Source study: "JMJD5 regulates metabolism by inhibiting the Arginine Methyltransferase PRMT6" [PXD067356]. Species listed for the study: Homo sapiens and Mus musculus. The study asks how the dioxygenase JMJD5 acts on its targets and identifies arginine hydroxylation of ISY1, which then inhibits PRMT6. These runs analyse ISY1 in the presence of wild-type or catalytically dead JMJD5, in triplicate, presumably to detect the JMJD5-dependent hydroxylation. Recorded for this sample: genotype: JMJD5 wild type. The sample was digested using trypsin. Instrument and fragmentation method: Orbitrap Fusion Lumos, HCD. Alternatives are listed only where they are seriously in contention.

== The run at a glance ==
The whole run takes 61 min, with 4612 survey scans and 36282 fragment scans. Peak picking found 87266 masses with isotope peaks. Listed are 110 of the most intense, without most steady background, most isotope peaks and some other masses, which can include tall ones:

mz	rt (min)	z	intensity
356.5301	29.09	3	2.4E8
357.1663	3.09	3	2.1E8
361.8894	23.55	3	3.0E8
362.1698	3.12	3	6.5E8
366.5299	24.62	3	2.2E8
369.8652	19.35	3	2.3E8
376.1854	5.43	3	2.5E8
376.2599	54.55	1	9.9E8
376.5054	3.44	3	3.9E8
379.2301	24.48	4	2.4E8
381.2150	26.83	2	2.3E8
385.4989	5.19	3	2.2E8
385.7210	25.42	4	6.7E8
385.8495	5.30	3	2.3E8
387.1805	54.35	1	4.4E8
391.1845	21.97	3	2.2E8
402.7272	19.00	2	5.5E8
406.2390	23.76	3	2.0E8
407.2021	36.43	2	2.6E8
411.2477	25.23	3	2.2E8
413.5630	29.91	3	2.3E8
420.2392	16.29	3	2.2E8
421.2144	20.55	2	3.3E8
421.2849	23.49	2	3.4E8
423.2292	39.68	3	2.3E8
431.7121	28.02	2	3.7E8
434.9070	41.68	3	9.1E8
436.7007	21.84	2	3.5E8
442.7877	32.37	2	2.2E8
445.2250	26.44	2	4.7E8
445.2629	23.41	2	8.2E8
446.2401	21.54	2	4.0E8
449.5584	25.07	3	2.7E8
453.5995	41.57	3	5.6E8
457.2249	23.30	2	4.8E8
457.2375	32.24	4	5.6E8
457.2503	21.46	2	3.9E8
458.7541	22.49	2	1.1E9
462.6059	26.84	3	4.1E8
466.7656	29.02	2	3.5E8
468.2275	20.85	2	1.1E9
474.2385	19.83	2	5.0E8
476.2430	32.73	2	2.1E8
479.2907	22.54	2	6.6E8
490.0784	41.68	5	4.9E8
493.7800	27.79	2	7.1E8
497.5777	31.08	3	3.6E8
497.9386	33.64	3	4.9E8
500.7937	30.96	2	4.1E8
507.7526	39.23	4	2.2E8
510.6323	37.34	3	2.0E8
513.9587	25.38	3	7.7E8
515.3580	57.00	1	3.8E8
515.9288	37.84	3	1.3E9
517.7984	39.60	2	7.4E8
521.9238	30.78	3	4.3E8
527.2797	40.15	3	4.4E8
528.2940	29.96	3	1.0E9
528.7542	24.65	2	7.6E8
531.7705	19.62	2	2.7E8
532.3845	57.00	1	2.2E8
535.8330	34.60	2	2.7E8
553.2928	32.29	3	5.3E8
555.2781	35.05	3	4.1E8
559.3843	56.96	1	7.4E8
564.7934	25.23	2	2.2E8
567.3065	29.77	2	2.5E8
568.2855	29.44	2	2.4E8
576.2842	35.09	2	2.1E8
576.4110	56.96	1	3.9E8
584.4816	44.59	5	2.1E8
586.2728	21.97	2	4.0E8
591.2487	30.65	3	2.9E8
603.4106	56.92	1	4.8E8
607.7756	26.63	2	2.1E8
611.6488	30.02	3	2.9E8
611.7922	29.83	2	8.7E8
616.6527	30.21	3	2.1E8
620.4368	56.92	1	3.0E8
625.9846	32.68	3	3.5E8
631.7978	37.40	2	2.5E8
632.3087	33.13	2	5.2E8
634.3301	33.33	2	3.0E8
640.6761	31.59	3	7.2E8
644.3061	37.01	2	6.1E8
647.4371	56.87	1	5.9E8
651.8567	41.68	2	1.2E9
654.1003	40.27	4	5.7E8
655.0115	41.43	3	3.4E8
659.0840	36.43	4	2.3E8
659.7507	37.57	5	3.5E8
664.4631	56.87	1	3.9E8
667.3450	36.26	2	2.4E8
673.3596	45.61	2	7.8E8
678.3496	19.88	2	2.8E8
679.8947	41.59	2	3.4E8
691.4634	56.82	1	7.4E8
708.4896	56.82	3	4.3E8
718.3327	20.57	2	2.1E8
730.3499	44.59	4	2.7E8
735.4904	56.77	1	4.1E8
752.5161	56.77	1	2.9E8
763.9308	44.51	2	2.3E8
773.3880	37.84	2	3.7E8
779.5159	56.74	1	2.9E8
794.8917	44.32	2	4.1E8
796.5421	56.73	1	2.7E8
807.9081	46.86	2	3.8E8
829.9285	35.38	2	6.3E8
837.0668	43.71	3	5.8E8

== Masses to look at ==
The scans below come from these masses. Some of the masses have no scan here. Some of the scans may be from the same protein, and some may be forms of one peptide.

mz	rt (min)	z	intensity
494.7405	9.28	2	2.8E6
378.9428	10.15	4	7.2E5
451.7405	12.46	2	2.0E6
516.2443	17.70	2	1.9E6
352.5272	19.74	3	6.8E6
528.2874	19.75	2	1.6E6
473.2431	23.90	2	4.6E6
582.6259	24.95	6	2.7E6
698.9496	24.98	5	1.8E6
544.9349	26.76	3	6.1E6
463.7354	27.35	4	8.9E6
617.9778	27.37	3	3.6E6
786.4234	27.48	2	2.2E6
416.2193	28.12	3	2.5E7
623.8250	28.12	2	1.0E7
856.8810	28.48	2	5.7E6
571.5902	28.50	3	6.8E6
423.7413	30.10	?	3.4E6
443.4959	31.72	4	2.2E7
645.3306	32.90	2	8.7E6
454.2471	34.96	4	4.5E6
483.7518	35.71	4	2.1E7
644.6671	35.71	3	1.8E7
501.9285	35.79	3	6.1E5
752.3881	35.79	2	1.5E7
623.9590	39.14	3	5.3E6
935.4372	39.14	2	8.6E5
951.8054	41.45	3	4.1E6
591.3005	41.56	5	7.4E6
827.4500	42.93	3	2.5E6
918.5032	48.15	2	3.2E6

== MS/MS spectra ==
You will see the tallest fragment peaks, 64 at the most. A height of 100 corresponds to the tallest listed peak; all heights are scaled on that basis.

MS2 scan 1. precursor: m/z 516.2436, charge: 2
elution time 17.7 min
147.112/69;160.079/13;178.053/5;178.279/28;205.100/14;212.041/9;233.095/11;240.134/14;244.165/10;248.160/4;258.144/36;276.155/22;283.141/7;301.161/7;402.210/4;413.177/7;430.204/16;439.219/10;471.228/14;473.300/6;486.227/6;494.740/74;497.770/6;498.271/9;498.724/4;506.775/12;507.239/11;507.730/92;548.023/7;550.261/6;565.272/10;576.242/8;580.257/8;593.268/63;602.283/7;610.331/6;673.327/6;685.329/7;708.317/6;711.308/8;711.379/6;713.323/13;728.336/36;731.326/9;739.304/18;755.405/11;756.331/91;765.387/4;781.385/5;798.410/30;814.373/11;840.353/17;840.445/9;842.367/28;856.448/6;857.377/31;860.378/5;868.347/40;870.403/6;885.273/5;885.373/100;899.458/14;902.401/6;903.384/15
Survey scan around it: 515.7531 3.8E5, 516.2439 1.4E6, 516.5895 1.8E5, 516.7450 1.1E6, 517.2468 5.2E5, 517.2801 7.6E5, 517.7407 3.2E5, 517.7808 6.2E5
Suggested sequence: [+43.0058]-TREYYEK
Reliability: 90%
Competing matches: none close
Identified fragments: 147.112: y1 +K; 276.155: y2 +E; 439.219: y3 +Y; 602.283: y4 +Y; 731.326: y5 +E; 301.161: b2 +[+43.0058]-TR; 430.204: b3 +E; 593.268: b4 +Y; 756.331: b5 +Y; 885.373: b6 +E; 258.144: y2-H2O; 870.403: y6-NH3; 413.177: b3-NH3; 576.242: b4-NH3; 739.304: b5-NH3; 868.347: b6-NH3; 402.210: a3; 565.272: a4; 728.336: a5; 857.377: a6; 507.239: precursor-H2O^2; 507.730: precursor-NH3^2

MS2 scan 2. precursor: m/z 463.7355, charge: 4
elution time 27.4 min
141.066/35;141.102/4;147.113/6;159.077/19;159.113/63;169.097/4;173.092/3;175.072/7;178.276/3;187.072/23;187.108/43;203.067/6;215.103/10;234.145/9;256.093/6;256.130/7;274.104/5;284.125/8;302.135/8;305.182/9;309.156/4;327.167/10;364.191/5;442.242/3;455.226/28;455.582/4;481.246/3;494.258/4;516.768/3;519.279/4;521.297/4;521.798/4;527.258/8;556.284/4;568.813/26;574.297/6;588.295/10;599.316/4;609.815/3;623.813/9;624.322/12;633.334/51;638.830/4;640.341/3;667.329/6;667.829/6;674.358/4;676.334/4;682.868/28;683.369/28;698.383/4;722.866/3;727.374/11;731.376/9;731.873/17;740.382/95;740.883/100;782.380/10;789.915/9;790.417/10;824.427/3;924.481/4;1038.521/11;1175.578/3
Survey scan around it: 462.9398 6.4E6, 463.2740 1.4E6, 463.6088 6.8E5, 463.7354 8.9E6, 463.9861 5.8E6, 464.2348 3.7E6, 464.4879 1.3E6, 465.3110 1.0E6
Suggested sequence: ADSVDVEVRVPENHASK
Reliability: 99%
Competing matches: none close
Identified fragments: 147.113: y1 +K; 234.145: y2 +S; 305.182: y3 +A; 442.242: y4 +H; 556.284: y5 +N; 782.380: y7 +PE; 519.279: y9^2 +RV; 568.813: y10^2 +V; 633.334: y11^2 +E; 682.868: y12^2 +V; 455.582: y12^3; 740.382: y13^2 +D; 789.915: y14^2 +V; 187.072: b2 +AD; 274.104: b3 +S; 674.358: y12-NH3^2; 731.376: y13-H2O^2; 731.873: y13-NH3^2; 824.427: y15-H2O^2; 256.093: b3-H2O; 159.077: a2; 159.113: int. SV-CO; 169.097: int. SV-H2O; 175.072: int. DS-CO; 187.108: int. SV; 203.067: int. DS; 215.103: int. VD; 284.125: int. DSV-H2O; 302.135: int. DSV; 683.369: y12^2+i; 740.883: y13^2+i; 790.417: y14^2+i

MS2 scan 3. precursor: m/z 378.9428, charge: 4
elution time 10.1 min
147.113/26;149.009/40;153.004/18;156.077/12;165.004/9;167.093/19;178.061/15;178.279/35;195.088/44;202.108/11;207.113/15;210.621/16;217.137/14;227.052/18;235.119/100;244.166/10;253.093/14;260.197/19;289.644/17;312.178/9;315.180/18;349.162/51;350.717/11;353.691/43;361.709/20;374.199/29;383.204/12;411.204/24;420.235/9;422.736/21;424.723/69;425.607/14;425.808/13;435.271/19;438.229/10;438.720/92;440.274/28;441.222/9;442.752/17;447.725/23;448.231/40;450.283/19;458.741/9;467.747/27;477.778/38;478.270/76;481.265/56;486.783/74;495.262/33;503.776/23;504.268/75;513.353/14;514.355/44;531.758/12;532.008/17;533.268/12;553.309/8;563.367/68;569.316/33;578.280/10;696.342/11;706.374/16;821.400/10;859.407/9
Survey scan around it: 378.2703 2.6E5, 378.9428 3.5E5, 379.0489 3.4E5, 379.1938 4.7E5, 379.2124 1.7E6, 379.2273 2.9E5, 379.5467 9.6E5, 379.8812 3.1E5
Suggested sequence: PHNVMIDHEHRK
Reliability: 99%
Competing matches: none close
Identified fragments: 147.113: y1 +K; 440.274: y3 +HR; 569.316: y4 +E; 706.374: y5 +H; 353.691: y5^2; 821.400: y6 +D; 411.204: y6^2; 467.747: y7^2 +I; 533.268: y8^2 +M; 235.119: b2 +PH; 349.162: b3 +N; 448.231: b4 +V; 458.741: y7-H2O^2; 420.235: a4

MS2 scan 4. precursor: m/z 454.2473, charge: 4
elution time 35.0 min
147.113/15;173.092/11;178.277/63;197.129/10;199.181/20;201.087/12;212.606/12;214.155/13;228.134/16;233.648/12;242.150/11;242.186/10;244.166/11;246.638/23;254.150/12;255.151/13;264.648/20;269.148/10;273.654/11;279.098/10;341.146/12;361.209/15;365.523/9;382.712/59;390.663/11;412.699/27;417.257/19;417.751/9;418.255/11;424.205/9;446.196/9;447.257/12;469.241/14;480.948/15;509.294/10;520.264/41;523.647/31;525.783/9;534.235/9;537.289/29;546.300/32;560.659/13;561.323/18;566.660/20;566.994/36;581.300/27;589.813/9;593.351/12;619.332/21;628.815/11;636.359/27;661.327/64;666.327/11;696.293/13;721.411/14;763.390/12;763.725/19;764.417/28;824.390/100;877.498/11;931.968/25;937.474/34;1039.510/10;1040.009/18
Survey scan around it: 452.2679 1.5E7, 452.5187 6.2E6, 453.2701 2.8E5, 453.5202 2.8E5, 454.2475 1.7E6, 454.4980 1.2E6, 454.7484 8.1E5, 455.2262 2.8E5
Suggested sequence: [+43.0058]-HRSIVQIIYDENRK
Reliability: 75%
Competing matches: none close
Identified fragments: 147.113: y1 +K; 417.257: y3 +NR; 546.300: y4 +E; 273.654: y4^2; 661.327: y5 +D; 824.390: y6 +Y; 412.699: y6^2; 937.474: y7 +I; 469.241: y7^2; 525.783: y8^2 +I; 589.813: y9^2 +Q; 424.205: b3 +[+43.0058]-HRS; 212.606: b3^2; 537.289: b4 +I; 269.148: b4^2; 636.359: b5 +V; 764.417: b6 +Q; 382.712: b6^2; 877.498: b7 +I; 264.648: y4-H2O^2; 581.300: y9-NH3^2; 520.264: b4-NH3; 619.332: b5-NH3; 509.294: a4; 214.155: int. QI-CO; 228.134: int. VQ; 242.150: int. QI; 279.098: int. YD

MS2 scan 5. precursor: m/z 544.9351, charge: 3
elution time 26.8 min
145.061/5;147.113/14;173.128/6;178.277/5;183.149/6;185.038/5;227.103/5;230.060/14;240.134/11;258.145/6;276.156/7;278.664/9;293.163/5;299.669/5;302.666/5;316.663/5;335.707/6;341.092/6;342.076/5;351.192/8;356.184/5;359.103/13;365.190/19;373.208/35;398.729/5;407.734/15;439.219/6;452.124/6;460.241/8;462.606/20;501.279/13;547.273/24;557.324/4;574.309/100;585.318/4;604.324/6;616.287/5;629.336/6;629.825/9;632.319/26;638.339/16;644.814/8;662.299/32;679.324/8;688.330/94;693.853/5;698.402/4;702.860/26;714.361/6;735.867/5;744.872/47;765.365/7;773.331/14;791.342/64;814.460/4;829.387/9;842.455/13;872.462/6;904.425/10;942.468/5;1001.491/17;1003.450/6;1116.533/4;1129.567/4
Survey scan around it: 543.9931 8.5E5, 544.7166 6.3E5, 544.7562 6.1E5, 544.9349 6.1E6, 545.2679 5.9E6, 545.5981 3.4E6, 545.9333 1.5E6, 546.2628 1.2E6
Suggested sequence: GSISRMPIEDSSPEK
Reliability: 99%
Competing matches: none close
Identified fragments: 147.113: y1 +K; 276.156: y2 +E; 373.208: y3 +P; 460.241: y4 +S; 547.273: y5 +S; 662.299: y6 +D; 791.342: y7 +E; 904.425: y8 +I; 644.814: y11^2 +RMP; 688.330: y12^2 +S; 744.872: y13^2 +I; 145.061: b2 +GS; 258.145: b3 +I; 501.279: b5 +SR; 632.319: b6 +M; 316.663: b6^2; 365.190: b7^2 +P; 842.455: b8 +I; 679.324: b13^2; 356.184: y3-NH3; 773.331: y7-H2O; 735.867: y13-H2O^2; 240.134: b3-H2O; 604.324: a6; 814.460: a8; 227.103: int. PE

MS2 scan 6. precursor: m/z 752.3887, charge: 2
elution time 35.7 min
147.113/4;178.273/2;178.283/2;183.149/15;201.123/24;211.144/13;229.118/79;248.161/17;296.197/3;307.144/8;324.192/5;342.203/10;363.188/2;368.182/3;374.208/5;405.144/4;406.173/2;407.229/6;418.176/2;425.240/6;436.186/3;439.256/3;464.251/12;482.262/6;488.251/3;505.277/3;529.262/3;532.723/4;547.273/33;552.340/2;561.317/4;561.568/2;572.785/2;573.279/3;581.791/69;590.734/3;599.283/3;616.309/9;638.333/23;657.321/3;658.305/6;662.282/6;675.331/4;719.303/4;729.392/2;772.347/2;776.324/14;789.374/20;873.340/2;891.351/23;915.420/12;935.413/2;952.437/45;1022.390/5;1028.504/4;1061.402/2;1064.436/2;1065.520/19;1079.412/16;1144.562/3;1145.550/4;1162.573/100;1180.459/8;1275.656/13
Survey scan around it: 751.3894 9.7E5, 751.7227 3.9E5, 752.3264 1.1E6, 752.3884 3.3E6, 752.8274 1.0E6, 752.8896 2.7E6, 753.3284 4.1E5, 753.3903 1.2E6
Suggested sequence: VELPLYNQPSDTK
Reliability: 99%
Competing matches: none close
Identified fragments: 147.113: y1 +K; 248.161: y2 +T; 363.188: y3 +D; 547.273: y5 +PS; 675.331: y6 +Q; 789.374: y7 +N; 952.437: y8 +Y; 1065.520: y9 +L; 1162.573: y10 +P; 581.791: y10^2; 1275.656: y11 +L; 638.333: y11^2; 229.118: b2 +VE; 342.203: b3 +L; 439.256: b4 +P; 552.340: b5 +L; 529.262: y5-H2O; 657.321: y6-H2O; 658.305: y6-NH3; 772.347: y7-NH3; 935.413: y8-NH3; 1144.562: y10-H2O; 1145.550: y10-NH3; 572.785: y10-H2O^2; 573.279: y10-NH3^2; 324.192: b3-H2O; 201.123: a2; 183.149: int. LP-CO; 211.144: int. LP; 374.208: int. PLY; 406.173: int. YNQ; 488.251: int. PLYN; 616.309: int. PLYNQ

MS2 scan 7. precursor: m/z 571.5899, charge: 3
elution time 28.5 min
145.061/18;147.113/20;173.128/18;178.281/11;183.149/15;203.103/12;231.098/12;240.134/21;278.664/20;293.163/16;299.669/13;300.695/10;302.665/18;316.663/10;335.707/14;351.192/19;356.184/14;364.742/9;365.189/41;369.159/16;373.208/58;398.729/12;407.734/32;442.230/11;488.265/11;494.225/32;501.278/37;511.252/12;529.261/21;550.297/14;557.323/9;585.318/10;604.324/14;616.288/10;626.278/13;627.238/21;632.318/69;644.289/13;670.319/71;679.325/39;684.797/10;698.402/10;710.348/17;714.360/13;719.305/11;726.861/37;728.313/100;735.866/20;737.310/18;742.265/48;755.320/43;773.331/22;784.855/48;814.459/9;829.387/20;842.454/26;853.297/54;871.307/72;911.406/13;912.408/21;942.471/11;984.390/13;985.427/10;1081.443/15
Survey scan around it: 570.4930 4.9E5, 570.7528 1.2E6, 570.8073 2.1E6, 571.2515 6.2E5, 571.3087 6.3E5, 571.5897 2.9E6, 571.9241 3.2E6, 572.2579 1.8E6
Relative to scan 5, the neutral mass is about 79.96 Da heavier. Recurring here: that scan's b2, b5, b6, b6^2, b7^2, b8, y1 and y3. Moved by the same mass, divided by the ion's charge: scan 5's b13^2 to 719.305, y5 to 627.238, y6 to 742.265, y7 to 871.307, y8 to 984.390.
Suggested sequence: GSISRMPIEDSS[+79.9663]PEK
Reliability: 95%
Competing matches: none close
Identified fragments: 147.113: y1 +K; 373.208: y3 +PE; 627.238: y5 +SS[+79.9663]; 742.265: y6 +D; 871.307: y7 +E; 984.390: y8 +I; 1081.443: y9 +P; 684.797: y11^2 +RM; 728.313: y12^2 +S; 784.855: y13^2 +I; 145.061: b2 +GS; 501.278: b5 +ISR; 632.318: b6 +M; 316.663: b6^2; 365.189: b7^2 +P; 842.454: b8 +I; 719.305: b13^2; 356.184: y3-NH3; 442.230: y4-H3PO4; 529.261: y5-H3PO4; 644.289: y6-H3PO4; 773.331: y7-H3PO4; 853.297: y7-H2O; 679.325: y12-H3PO4^2; 735.866: y13-H3PO4^2; 240.134: b3-H2O; 670.319: b13-H3PO4^2; 604.324: a6; 814.459: a8; 488.265: int. ISRM

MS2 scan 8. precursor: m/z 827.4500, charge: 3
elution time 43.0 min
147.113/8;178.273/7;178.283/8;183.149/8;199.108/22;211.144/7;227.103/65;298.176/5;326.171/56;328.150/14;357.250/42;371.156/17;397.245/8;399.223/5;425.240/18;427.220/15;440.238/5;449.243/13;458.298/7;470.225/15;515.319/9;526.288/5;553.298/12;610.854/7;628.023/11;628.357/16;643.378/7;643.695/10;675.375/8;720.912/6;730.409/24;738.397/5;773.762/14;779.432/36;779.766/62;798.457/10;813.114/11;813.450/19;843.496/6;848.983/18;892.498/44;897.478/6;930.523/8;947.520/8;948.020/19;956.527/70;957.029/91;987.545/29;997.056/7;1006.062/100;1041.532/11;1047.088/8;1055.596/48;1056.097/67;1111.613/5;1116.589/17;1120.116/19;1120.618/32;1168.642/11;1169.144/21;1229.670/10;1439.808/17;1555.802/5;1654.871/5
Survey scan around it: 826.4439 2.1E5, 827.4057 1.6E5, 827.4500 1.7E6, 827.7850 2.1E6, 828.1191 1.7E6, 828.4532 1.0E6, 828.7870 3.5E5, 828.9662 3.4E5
Suggested sequence: [+43.0058]-TPEVVQSTRPIIEGSISQGTPIK
Reliability: 85%
Competing matches: none close
Identified fragments: 147.113: y1 +K; 357.250: y3 +PI; 458.298: y4 +T; 515.319: y5 +G; 643.378: y6 +Q; 730.409: y7 +S; 843.496: y8 +I; 930.523: y9 +S; 987.545: y10 +G; 1116.589: y11 +E; 1229.670: y12 +I; 1439.808: y14 +PI; 798.457: y15^2 +R; 848.983: y16^2 +T; 892.498: y17^2 +S; 956.527: y18^2 +Q; 1006.062: y19^2 +V; 1055.596: y20^2 +V; 1120.116: y21^2 +E; 1168.642: y22^2 +P; 779.432: y22^3; 371.156: b3 +[+43.0058]-TPE; 470.225: b4 +V; 1041.532: b9; 947.520: y18-H2O^2; 948.020: y18-NH3^2; 997.056: y19-H2O^2; 1047.088: y20-NH3^2; 1111.613: y21-NH3^2; 738.397: b13-H2O^2; 183.149: int. PI-CO; 199.108: int. TP; 211.144: int. PI; 227.103: int. PE; 326.171: int. PEV; 425.240: int. PEVV; 553.298: int. PEVVQ; 779.766: y22^3+i; 957.029: y18^2+i; 1056.097: y20^2+i; 1120.618: y21^2+i; 1169.144: y22^2+i

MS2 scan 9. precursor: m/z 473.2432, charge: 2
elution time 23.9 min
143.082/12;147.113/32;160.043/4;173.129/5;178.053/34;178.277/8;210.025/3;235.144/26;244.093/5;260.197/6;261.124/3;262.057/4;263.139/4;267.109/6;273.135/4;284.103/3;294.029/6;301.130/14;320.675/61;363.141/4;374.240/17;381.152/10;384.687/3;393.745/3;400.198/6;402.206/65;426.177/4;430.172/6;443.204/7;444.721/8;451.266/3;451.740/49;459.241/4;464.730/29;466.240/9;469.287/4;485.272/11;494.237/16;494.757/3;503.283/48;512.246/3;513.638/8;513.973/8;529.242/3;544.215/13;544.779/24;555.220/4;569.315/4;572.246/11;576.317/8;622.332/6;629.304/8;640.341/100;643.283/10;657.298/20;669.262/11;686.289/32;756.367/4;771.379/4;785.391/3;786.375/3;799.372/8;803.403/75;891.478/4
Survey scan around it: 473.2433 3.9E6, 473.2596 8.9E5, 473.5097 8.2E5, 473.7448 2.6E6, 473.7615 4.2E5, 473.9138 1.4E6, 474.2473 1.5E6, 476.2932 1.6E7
Suggested sequence: [+43.0058]-VYHENIK
Reliability: 85%
Competing matches: none close
Identified fragments: 147.113: y1 +K; 260.197: y2 +I; 374.240: y3 +N; 503.283: y4 +E; 640.341: y5 +H; 320.675: y5^2; 803.403: y6 +Y; 402.206: y6^2; 143.082: b1 +[+43.0058]-V; 443.204: b3 +YH; 572.246: b4 +E; 686.289: b5 +N; 799.372: b6 +I; 485.272: y4-H2O; 622.332: y5-H2O; 785.391: y6-H2O; 786.375: y6-NH3; 669.262: b5-NH3; 771.379: a6; 464.730: precursor-NH3^2; 244.093: int. EN; 267.109: int. HE; 273.135: int. YH-CO; 301.130: int. YH; 363.141: int. HEN-H2O; 381.152: int. HEN; 430.172: int. YHE; 494.237: int. HENI; 544.215: int. YHEN

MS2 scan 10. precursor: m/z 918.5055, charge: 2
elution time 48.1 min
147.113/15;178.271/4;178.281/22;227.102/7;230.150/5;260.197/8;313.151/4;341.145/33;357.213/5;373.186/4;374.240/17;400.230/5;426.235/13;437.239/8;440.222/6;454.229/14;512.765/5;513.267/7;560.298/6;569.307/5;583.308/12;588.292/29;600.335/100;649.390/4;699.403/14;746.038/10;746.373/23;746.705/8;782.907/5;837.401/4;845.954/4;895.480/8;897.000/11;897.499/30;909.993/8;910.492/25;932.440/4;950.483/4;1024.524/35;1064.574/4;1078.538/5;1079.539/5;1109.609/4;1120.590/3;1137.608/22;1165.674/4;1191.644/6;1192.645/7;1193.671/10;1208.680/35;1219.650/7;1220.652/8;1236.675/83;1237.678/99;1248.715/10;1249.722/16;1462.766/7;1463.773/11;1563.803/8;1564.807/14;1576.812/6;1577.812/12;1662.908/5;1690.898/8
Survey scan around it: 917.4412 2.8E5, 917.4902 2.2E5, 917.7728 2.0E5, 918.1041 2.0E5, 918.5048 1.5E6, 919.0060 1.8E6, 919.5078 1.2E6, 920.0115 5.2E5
Suggested sequence: [+43.0058]-LSRGMPPLEIVPENIK
Reliability: 55%
Competing matches: none close
Identified fragments: 147.113: y1 +K; 260.197: y2 +I; 374.240: y3 +N; 600.335: y5 +PE; 699.403: y6 +V; 1248.715: y11; 400.230: b3 +[+43.0058]-LSR; 588.292: b5 +GM; 895.480: b8 +PPL; 1024.524: b9 +E; 512.765: b9^2; 1137.608: b10 +I; 569.307: b10^2; 1236.675: b11 +V; 1462.766: b13 +PE; 1576.812: b14 +N; 357.213: y3-NH3; 583.308: y5-NH3; 440.222: b4-NH3; 1120.590: b10-NH3; 560.298: b10-H2O^2; 1219.650: b11-NH3; 1109.609: a10; 1208.680: a11; 909.993: precursor-NH3^2; 227.102: int. PE; 341.145: int. PEN; 437.239: int. PPLE; 454.229: int. PENI; 649.390: int. PPLEIV; 1220.652: b11-NH3+i; 1237.678: b11+i; 1463.773: b13+i

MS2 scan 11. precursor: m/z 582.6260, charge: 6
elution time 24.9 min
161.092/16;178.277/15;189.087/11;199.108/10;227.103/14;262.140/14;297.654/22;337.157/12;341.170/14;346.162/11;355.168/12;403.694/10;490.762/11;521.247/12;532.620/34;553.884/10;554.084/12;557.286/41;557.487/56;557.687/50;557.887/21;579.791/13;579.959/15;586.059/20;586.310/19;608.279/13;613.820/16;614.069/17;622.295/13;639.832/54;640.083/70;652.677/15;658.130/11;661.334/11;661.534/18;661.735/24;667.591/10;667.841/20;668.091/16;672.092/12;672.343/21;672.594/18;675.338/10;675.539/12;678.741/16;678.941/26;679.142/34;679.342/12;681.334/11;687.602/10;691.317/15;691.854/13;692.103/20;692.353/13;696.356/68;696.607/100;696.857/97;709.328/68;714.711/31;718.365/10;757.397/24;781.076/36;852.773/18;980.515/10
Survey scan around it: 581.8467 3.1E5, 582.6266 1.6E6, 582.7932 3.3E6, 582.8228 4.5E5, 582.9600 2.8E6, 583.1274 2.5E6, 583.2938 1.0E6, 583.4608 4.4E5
Suggested sequence: TSNRYSPESQAQSVHHQRPGSRVSPENLVDK
Reliability: 90%
Competing matches: none close
Identified fragments: 262.140: y2 +DK; 652.677: y17^3; 714.711: y19^3 +SV; 757.397: y20^3 +Q; 781.076: y21^3 +A; 852.773: y23^3 +SQ; 189.087: b2 +TS; 622.295: b5 +NRY; 709.328: b6 +S; 355.168: b6^2; 403.694: b7^2 +P; 613.820: y11-NH3^2; 691.317: b6-H2O; 346.162: b6-H2O^2; 161.092: a2; 681.334: a6; 579.791: precursor-NH3^6; 521.247: int. SNRY; 579.959: precursor-NH3^6+i

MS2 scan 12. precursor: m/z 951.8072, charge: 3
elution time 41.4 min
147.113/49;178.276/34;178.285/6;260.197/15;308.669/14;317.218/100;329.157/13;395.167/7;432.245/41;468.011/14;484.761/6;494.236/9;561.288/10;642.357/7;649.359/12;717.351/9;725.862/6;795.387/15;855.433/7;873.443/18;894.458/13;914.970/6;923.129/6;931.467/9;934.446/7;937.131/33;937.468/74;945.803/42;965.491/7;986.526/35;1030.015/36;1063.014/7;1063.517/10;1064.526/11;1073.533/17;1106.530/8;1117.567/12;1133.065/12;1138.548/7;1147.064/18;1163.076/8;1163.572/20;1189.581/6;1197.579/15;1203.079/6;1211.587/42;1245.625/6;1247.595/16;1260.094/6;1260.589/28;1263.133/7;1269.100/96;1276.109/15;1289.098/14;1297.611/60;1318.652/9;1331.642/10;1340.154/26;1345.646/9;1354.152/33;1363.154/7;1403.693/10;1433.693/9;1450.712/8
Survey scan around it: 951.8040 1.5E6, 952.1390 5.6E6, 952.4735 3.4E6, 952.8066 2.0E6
Suggested sequence: no peptide assigned

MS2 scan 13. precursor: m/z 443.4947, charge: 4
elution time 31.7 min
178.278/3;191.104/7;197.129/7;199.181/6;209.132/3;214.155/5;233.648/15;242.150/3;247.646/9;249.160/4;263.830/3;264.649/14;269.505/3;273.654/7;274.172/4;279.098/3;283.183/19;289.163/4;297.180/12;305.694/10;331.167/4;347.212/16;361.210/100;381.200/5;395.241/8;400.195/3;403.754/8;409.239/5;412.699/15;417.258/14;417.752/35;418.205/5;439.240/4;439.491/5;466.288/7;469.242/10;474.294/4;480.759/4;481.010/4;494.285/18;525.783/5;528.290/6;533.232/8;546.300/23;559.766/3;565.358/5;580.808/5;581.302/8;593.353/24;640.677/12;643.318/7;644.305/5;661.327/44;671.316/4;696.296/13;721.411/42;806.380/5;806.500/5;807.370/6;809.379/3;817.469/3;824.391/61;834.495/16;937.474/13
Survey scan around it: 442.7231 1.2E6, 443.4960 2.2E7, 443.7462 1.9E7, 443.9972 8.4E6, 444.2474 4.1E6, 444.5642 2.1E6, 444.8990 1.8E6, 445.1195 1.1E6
Suggested sequence: HRSIVQIIYDENRK
Reliability: 70%
Competing matches: HRSLVQIIYDENRK, probability 25%
These differ only by I and L, which have the same mass.
Identified fragments (best match): 417.258: y3 +NRK; 209.132: y3^2; 546.300: y4 +E; 273.654: y4^2; 661.327: y5 +D; 331.167: y5^2; 824.391: y6 +Y; 412.699: y6^2; 937.474: y7 +I; 469.242: y7^2; 525.783: y8^2 +I; 381.200: b3 +HRS; 191.104: b3^2; 494.285: b4 +I; 247.646: b4^2; 593.353: b5 +V; 297.180: b5^2; 721.411: b6 +Q; 361.210: b6^2; 834.495: b7 +I; 417.752: b7^2; 474.294: b8^2 +I; 528.290: y4-H2O; 264.649: y4-H2O^2; 643.318: y5-H2O; 644.305: y5-NH3; 806.380: y6-H2O; 807.370: y6-NH3; 580.808: y9-H2O^2; 581.302: y9-NH3^2; 409.239: b7-NH3^2; 466.288: a4; 565.358: a5; 806.500: a7; 439.240: precursor-NH3^4; 214.155: int. QI-CO; 242.150: int. QI; 279.098: int. YD; 400.195: int. ENR; 439.491: precursor-NH3^4+i

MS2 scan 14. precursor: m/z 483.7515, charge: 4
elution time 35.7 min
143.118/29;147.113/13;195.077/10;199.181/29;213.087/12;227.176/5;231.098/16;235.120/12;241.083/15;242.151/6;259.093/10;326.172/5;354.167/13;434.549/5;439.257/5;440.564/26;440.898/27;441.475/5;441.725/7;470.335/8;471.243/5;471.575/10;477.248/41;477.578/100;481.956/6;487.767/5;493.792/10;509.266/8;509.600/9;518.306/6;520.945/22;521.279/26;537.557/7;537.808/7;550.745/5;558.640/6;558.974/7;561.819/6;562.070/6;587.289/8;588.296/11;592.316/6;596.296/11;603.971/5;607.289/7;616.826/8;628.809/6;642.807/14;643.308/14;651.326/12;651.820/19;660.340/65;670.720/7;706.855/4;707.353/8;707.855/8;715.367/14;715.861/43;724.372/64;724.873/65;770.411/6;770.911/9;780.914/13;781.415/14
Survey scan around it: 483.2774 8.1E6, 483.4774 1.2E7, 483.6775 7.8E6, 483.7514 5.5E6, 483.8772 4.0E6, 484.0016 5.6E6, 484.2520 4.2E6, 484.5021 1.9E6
Suggested sequence: EELIQSMDRVDREIAK
Reliability: 90%
Competing matches: none close
Identified fragments: 147.113: y1 +K; 493.792: y8^2; 616.826: y10^2 +MD; 660.340: y11^2 +S; 440.564: y11^3; 724.372: y12^2 +Q; 780.914: y13^2 +I; 520.945: y13^3; 558.640: y14^3 +L; 259.093: b2 +EE; 715.367: y12-H2O^2; 715.861: y12-NH3^2; 241.083: b2-H2O; 354.167: b3-H2O; 596.296: b5-NH3; 231.098: a2; 440.898: y11^3+i; 521.279: y13^3+i; 558.974: y14^3+i; 724.873: y12^2+i; 781.415: y13^2+i

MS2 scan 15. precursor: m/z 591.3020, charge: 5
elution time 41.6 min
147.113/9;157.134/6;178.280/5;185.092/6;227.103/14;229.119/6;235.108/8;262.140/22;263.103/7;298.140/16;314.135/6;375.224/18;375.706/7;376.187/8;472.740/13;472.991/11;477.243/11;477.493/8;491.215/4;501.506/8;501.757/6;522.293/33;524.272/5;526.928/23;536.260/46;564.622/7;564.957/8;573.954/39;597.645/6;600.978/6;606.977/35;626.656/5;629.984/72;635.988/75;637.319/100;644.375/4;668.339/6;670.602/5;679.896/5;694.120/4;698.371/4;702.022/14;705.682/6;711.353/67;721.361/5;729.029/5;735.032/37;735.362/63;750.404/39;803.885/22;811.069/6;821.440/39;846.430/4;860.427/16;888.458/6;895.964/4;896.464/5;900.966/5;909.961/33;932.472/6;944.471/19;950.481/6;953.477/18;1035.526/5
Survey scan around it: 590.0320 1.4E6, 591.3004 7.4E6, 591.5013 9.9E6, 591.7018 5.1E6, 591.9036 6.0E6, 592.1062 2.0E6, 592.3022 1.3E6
Suggested sequence: RWERFVHSENQHLVSPEALDFLDK
Reliability: 99%
Competing matches: none close
Identified fragments: 147.113: y1 +K; 262.140: y2 +D; 375.224: y3 +L; 522.293: y4 +F; 637.319: y5 +D; 750.404: y6 +L; 375.706: y6^2; 821.440: y7 +A; 950.481: y8 +E; 524.272: y9^2 +P; 735.362: b11^2; 803.885: b12^2 +H; 536.260: b12^3; 860.427: b13^2 +L; 573.954: b13^3; 909.961: b14^2 +V; 606.977: b14^3; 953.477: b15^2 +S; 635.988: b15^3; 668.339: b16^3 +P; 711.353: b17^3 +E; 735.032: b18^3 +A; 811.069: b20^3 +LD; 932.472: y8-H2O; 944.471: b15-H2O^2; 185.092: int. SP; 227.103: int. PE; 229.119: int. LD; 235.108: int. DF-CO; 263.103: int. DF; 298.140: int. PEA; 314.135: int. SPE; 376.187: int. LDF; 491.215: int. DFLD

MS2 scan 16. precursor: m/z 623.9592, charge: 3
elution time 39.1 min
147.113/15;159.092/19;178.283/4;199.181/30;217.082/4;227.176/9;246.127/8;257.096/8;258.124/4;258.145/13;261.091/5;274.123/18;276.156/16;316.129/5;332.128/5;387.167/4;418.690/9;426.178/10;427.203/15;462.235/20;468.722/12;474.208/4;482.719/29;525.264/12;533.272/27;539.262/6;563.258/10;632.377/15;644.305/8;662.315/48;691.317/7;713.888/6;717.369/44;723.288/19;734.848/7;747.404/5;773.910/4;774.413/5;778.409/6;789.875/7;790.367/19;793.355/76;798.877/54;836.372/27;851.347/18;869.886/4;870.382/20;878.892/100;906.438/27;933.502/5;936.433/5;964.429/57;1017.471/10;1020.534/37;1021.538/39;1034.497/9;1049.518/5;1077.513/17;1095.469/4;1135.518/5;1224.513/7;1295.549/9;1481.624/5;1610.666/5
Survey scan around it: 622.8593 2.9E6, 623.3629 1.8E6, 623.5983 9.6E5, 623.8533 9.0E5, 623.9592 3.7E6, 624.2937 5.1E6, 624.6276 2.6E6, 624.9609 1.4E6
Suggested sequence: IC[+57.0215]QRYDQLMEAWEK
Reliability: 99%
Competing matches: none close
Identified fragments: 147.113: y1 +K; 276.156: y2 +E; 462.235: y3 +W; 533.272: y4 +A; 662.315: y5 +E; 793.355: y6 +M; 906.438: y7 +L; 1034.497: y8 +Q; 734.848: y11^2 +RYD; 798.877: y12^2 +Q; 878.892: y13^2 +C[+57.0215]; 274.123: b2 +IC[+57.0215]; 836.372: b6; 418.690: b6^2; 964.429: b7 +Q; 482.719: b7^2; 1077.513: b8 +L; 539.262: b8^2; 258.145: y2-H2O; 644.305: y5-H2O; 1017.471: y8-NH3; 789.875: y12-H2O^2; 790.367: y12-NH3^2; 869.886: y13-H2O^2; 870.382: y13-NH3^2; 474.208: b7-NH3^2; 246.127: a2; 936.433: a7; 1049.518: a8; 258.124: int. AW; 261.091: int. ME; 316.129: int. WE; 332.128: int. MEA; 387.167: int. EAW; 563.258: int. QRYD; 159.092: imm W

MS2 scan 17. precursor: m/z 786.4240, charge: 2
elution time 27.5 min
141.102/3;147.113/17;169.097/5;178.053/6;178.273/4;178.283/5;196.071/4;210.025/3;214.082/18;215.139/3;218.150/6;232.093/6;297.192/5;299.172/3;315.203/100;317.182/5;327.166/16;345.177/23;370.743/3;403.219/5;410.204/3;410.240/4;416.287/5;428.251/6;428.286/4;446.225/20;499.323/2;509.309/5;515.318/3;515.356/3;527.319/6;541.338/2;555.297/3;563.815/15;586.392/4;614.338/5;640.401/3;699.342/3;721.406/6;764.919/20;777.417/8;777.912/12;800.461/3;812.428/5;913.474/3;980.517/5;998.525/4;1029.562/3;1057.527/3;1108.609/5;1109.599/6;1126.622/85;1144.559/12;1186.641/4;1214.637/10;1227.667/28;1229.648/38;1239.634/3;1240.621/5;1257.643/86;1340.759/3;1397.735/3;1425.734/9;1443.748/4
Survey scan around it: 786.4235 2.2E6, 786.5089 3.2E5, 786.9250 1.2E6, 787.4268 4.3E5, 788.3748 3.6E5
Suggested sequence: [+43.0058]-STLTPTQRESIPAK
Reliability: 90%
Competing matches: none close
Identified fragments: 147.113: y1 +K; 218.150: y2 +A; 315.203: y3 +P; 428.286: y4 +I; 515.318: y5 +S; 800.461: y7 +RE; 1029.562: y9 +TQ; 1126.622: y10 +P; 563.815: y10^2; 1227.667: y11 +T; 614.338: y11^2; 1340.759: y12 +L; 721.406: y13^2 +T; 232.093: b2 +[+43.0058]-ST; 345.177: b3 +L; 446.225: b4 +T; 1057.527: b9; 1144.559: b10 +S; 1257.643: b11 +I; 1425.734: b13 +PA; 297.192: y3-H2O; 1108.609: y10-H2O; 1109.599: y10-NH3; 555.297: y10-NH3^2; 214.082: b2-H2O; 327.166: b3-H2O; 1239.634: b11-H2O; 1240.621: b11-NH3; 317.182: a3; 1229.648: a11; 1397.735: a13; 777.417: precursor-H2O^2; 777.912: precursor-NH3^2; 141.102: int. PA-CO; 169.097: int. PA; 215.139: int. TL; 699.342: int. PTQRES

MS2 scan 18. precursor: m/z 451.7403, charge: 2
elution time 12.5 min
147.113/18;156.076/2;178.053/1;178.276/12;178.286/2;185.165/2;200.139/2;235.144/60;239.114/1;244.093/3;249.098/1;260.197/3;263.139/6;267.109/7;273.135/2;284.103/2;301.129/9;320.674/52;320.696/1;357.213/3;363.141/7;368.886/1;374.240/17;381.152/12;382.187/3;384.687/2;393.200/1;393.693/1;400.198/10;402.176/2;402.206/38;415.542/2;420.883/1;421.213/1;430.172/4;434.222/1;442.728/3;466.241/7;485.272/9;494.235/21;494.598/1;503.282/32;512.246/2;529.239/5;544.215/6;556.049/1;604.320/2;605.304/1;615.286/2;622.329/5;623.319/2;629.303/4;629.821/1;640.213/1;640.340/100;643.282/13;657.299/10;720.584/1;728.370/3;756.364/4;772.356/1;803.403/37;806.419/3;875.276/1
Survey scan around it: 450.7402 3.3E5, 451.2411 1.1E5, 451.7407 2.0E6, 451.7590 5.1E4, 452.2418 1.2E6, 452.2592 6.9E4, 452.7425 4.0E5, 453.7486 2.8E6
Compared with scan 9, this peptide measures about 43.01 Da lighter. The peaks in common include scan 9's y1, y2, y3, y4, y5, y5^2, y6 and y6^2. Shifted by that mass: scan 9's b3 to 400.198, b4 to 529.239, b5 to 643.282, b6 to 756.364.
Suggested sequence: VYHENIK
Reliability: 99%
Competing matches: none close
Identified fragments: 147.113: y1 +K; 260.197: y2 +I; 374.240: y3 +N; 503.282: y4 +E; 640.340: y5 +H; 320.674: y5^2; 803.403: y6 +Y; 402.206: y6^2; 263.139: b2 +VY; 400.198: b3 +H; 529.239: b4 +E; 643.282: b5 +N; 756.364: b6 +I; 357.213: y3-NH3; 485.272: y4-H2O; 622.329: y5-H2O; 623.319: y5-NH3; 393.200: y6-H2O^2; 393.693: y6-NH3^2; 382.187: b3-H2O; 235.144: a2; 615.286: a5; 728.370: a6; 239.114: int. HE-CO; 244.093: int. EN; 249.098: int. HE-H2O; 267.109: int. HE; 273.135: int. YH-CO; 301.129: int. YH; 363.141: int. HEN-H2O; 381.152: int. HEN; 430.172: int. YHE; 494.235: int. HENI; 544.215: int. YHEN

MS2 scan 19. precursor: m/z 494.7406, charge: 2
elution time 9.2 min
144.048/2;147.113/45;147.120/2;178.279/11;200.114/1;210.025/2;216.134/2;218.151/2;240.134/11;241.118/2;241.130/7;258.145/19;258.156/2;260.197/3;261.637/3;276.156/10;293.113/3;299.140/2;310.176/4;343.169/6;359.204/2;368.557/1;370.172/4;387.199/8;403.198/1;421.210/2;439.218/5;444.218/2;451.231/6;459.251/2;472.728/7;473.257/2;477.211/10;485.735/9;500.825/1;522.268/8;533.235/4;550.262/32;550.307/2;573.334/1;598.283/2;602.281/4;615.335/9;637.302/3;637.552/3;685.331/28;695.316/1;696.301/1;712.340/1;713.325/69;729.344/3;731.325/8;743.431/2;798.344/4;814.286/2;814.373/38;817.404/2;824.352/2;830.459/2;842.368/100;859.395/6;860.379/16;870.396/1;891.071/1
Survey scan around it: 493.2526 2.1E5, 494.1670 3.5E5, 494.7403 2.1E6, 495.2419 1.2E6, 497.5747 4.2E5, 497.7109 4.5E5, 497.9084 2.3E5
Compared with scan 1, the neutral mass is about 43.01 Da lighter. Recurring here: scan 1's y1, y2, y3, y4 and y5. Shifted by that mass: scan 1's b2 to 258.156, b3 to 387.199, b4 to 550.262, b5 to 713.325, b6 to 842.368.
Suggested sequence: TREYYEK
Reliability: 99%
Competing matches: none close
Identified fragments: 147.113: y1 +K; 276.156: y2 +E; 439.218: y3 +Y; 602.281: y4 +Y; 731.325: y5 +E; 444.218: y6^2 +R; 258.156: b2 +TR; 387.199: b3 +E; 550.262: b4 +Y; 713.325: b5 +Y; 842.368: b6 +E; 258.145: y2-H2O; 421.210: y3-H2O; 870.396: y6-NH3; 241.130: b2-NH3; 370.172: b3-NH3; 533.235: b4-NH3; 695.316: b5-H2O; 696.301: b5-NH3; 824.352: b6-H2O; 359.204: a3; 522.268: a4; 685.331: a5; 814.373: a6; 485.735: precursor-H2O^2; 293.113: int. EY

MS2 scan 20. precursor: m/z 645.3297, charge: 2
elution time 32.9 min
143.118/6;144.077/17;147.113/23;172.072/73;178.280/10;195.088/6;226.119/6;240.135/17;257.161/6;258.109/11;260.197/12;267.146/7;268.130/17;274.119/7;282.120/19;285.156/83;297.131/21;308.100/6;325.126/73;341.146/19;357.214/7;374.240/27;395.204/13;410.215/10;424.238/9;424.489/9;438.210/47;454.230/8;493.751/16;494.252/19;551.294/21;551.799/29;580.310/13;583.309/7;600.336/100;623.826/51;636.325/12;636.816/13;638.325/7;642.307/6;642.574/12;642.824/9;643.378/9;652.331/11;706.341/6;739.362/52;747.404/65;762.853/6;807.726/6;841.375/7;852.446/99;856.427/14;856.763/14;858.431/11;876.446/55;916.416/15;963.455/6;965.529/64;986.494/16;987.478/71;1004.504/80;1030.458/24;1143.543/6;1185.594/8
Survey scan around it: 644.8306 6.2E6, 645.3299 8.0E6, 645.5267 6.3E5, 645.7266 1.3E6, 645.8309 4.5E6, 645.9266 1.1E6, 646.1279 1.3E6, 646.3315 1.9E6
Suggested sequence: [+43.0058]-SGHILSYDNIK
Reliability: 90%
Competing matches: none close
Identified fragments: 147.113: y1 +K; 260.197: y2 +I; 374.240: y3 +N; 652.331: y5 +YD; 739.362: y6 +S; 852.446: y7 +L; 965.529: y8 +I; 551.799: y9^2 +H; 580.310: y10^2 +G; 325.126: b3 +[+43.0058]-SGH; 438.210: b4 +I; 551.294: b5 +L; 638.325: b6 +S; 916.416: b8 +YD; 1030.458: b9 +N; 1143.543: b10 +I; 357.214: y3-NH3; 267.146: b5-H2O^2; 297.131: a3; 410.215: a4; 636.325: precursor-H2O^2; 636.816: precursor-NH3^2

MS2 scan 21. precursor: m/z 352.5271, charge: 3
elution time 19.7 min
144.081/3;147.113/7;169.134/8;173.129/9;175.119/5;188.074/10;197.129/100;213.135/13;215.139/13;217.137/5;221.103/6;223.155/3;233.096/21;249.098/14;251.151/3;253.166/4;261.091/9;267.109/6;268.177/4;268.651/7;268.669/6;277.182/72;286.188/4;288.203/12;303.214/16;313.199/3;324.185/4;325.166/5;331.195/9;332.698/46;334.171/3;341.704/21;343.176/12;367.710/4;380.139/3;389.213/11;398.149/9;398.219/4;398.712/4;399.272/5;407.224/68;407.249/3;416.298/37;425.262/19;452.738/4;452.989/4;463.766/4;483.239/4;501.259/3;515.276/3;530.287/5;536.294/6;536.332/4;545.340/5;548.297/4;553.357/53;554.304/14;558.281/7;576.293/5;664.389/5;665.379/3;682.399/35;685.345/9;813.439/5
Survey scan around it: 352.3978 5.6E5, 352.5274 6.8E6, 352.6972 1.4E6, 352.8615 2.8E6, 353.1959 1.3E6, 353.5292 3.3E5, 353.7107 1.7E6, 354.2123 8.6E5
Suggested sequence: EIMEHIRK
Reliability: 99%
Competing matches: none close
Identified fragments: 147.113: y1 +K; 303.214: y2 +R; 416.298: y3 +I; 553.357: y4 +H; 277.182: y4^2; 682.399: y5 +E; 341.704: y5^2; 813.439: y6 +M; 407.224: y6^2; 463.766: y7^2 +I; 286.188: y2-NH3; 399.272: y3-NH3; 536.332: y4-NH3; 268.669: y4-NH3^2; 664.389: y5-H2O; 665.379: y5-NH3; 332.698: y5-H2O^2; 398.219: y6-H2O^2; 398.712: y6-NH3^2; 215.139: a2; 223.155: int. HI-CO; 233.096: int. ME-CO; 249.098: int. EH-H2O; 251.151: int. HI; 261.091: int. ME; 267.109: int. EH; 380.139: int. MEH-H2O; 398.149: int. MEH; 407.249: int. HIR; 536.294: int. EHIR

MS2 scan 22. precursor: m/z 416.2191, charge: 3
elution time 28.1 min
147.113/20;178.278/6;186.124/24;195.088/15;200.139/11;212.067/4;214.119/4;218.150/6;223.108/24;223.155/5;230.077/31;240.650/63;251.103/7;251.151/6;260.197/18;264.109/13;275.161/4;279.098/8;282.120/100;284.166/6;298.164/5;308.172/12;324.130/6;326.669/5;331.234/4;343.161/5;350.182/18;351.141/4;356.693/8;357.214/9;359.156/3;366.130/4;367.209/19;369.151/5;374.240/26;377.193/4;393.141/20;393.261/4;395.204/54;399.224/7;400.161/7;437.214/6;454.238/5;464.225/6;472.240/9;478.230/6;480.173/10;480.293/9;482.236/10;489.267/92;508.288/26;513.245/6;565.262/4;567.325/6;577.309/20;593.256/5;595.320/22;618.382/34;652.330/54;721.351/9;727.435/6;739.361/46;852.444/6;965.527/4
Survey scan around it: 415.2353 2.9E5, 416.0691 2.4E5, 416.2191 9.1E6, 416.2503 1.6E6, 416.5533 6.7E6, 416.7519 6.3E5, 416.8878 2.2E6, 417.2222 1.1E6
Compared with scan 20, the neutral mass is about 43.01 Da lighter. Recurring here: scan 20's y1, y2, y3, y5, y6, y7 and y8. Shifted by that mass: that scan's b3 to 282.120, b4 to 395.204, b5 to 508.288, b6 to 595.320.
Suggested sequence: SGHILSYDNIK
Reliability: 99%
Competing matches: none close
Identified fragments: 147.113: y1 +K; 260.197: y2 +I; 374.240: y3 +N; 489.267: y4 +D; 652.330: y5 +Y; 326.669: y5^2; 739.361: y6 +S; 852.444: y7 +L; 965.527: y8 +I; 282.120: b3 +SGH; 395.204: b4 +I; 508.288: b5 +L; 595.320: b6 +S; 298.164: b6^2; 357.214: y3-NH3; 472.240: y4-NH3; 721.351: y6-H2O; 264.109: b3-H2O; 377.193: b4-H2O; 577.309: b6-H2O; 367.209: a4; 480.293: a5; 567.325: a6; 195.088: int. GH; 223.108: int. SY-CO; 223.155: int. HI-CO; 230.077: int. DN; 251.103: int. SY; 251.151: int. HI; 279.098: int. YD; 308.172: int. GHI; 343.161: int. DNI; 366.130: int. SYD; 393.141: int. YDN; 480.173: int. SYDN

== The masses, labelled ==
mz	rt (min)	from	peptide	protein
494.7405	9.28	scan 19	TREYYEK	NCOR1
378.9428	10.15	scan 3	PHNVMIDHEHRK	CSNK2A1 (or a close relative)
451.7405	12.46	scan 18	VYHENIK	NCOR1
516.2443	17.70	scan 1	[+43.0058]-TREYYEK	NCOR1
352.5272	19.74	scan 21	EIMEHIRK	MRPS25
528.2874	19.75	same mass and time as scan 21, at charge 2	EIMEHIRK	MRPS25
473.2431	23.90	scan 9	[+43.0058]-VYHENIK	NCOR1
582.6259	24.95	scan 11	TSNRYSPESQAQSVHHQRPGSRVSPENLVDK	NCOR1
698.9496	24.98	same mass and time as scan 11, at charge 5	TSNRYSPESQAQSVHHQRPGSRVSPENLVDK	NCOR1
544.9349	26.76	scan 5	GSISRMPIEDSSPEK	NCOR1
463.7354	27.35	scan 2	ADSVDVEVRVPENHASK	NCOR1
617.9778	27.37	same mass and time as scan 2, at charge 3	ADSVDVEVRVPENHASK	NCOR1
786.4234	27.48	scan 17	[+43.0058]-STLTPTQRESIPAK	NCOR1
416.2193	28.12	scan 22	SGHILSYDNIK	NCOR1
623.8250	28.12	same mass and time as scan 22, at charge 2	SGHILSYDNIK	NCOR1
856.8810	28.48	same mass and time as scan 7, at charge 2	GSISRMPIEDSS[+79.9663]PEK	NCOR1
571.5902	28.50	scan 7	GSISRMPIEDSS[+79.9663]PEK	NCOR1
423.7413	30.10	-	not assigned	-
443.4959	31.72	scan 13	HRSIVQIIYDENRK (I or L uncertain)	NCOR1 (or a close relative)
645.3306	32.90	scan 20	[+43.0058]-SGHILSYDNIK	NCOR1
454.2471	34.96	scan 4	[+43.0058]-HRSIVQIIYDENRK (uncertain)	NCOR1 (or a close relative), if the peptide is right
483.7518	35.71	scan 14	EELIQSMDRVDREIAK	NCOR1
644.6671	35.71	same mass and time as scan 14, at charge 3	EELIQSMDRVDREIAK	NCOR1
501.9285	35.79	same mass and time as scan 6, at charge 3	VELPLYNQPSDTK	NCOR1
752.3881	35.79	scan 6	VELPLYNQPSDTK	NCOR1
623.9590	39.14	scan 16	IC[+57.0215]QRYDQLMEAWEK	NCOR1
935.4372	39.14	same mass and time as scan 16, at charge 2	IC[+57.0215]QRYDQLMEAWEK	NCOR1
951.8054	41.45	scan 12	not assigned	-
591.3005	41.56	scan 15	RWERFVHSENQHLVSPEALDFLDK	CSNK2A1 (or a close relative)
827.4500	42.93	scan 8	[+43.0058]-TPEVVQSTRPIIEGSISQGTPIK	NCOR1
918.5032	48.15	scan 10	[+43.0058]-LSRGMPPLEIVPENIK (uncertain)	NCOR1, if the peptide is right

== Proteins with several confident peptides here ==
- Scans 1, 2, 5, 6, 7, 8, 9, 11, 13, 14, 16, 17, 18, 19, 20 and 22: 12 peptides of Nuclear receptor corepressor 1 (NCOR1, O75376). These scans cover residues 179-194, 232-245, 261-280, 307-320, 338-344, 819-835, 1185-1199, 1216-1226, 1367-1389, 1519-1532 and 2097-2127 of its 2440 residues. 1 of the peptides could also come from a close relative. Scans 4 and 10 may belong here too.
- Scans 3 and 15: 2 peptides of Casein kinase II subunit alpha (CSNK2A1, P68400). These scans cover residues 159-170 and 280-303 of its 391 residues. Each could also come from a close relative.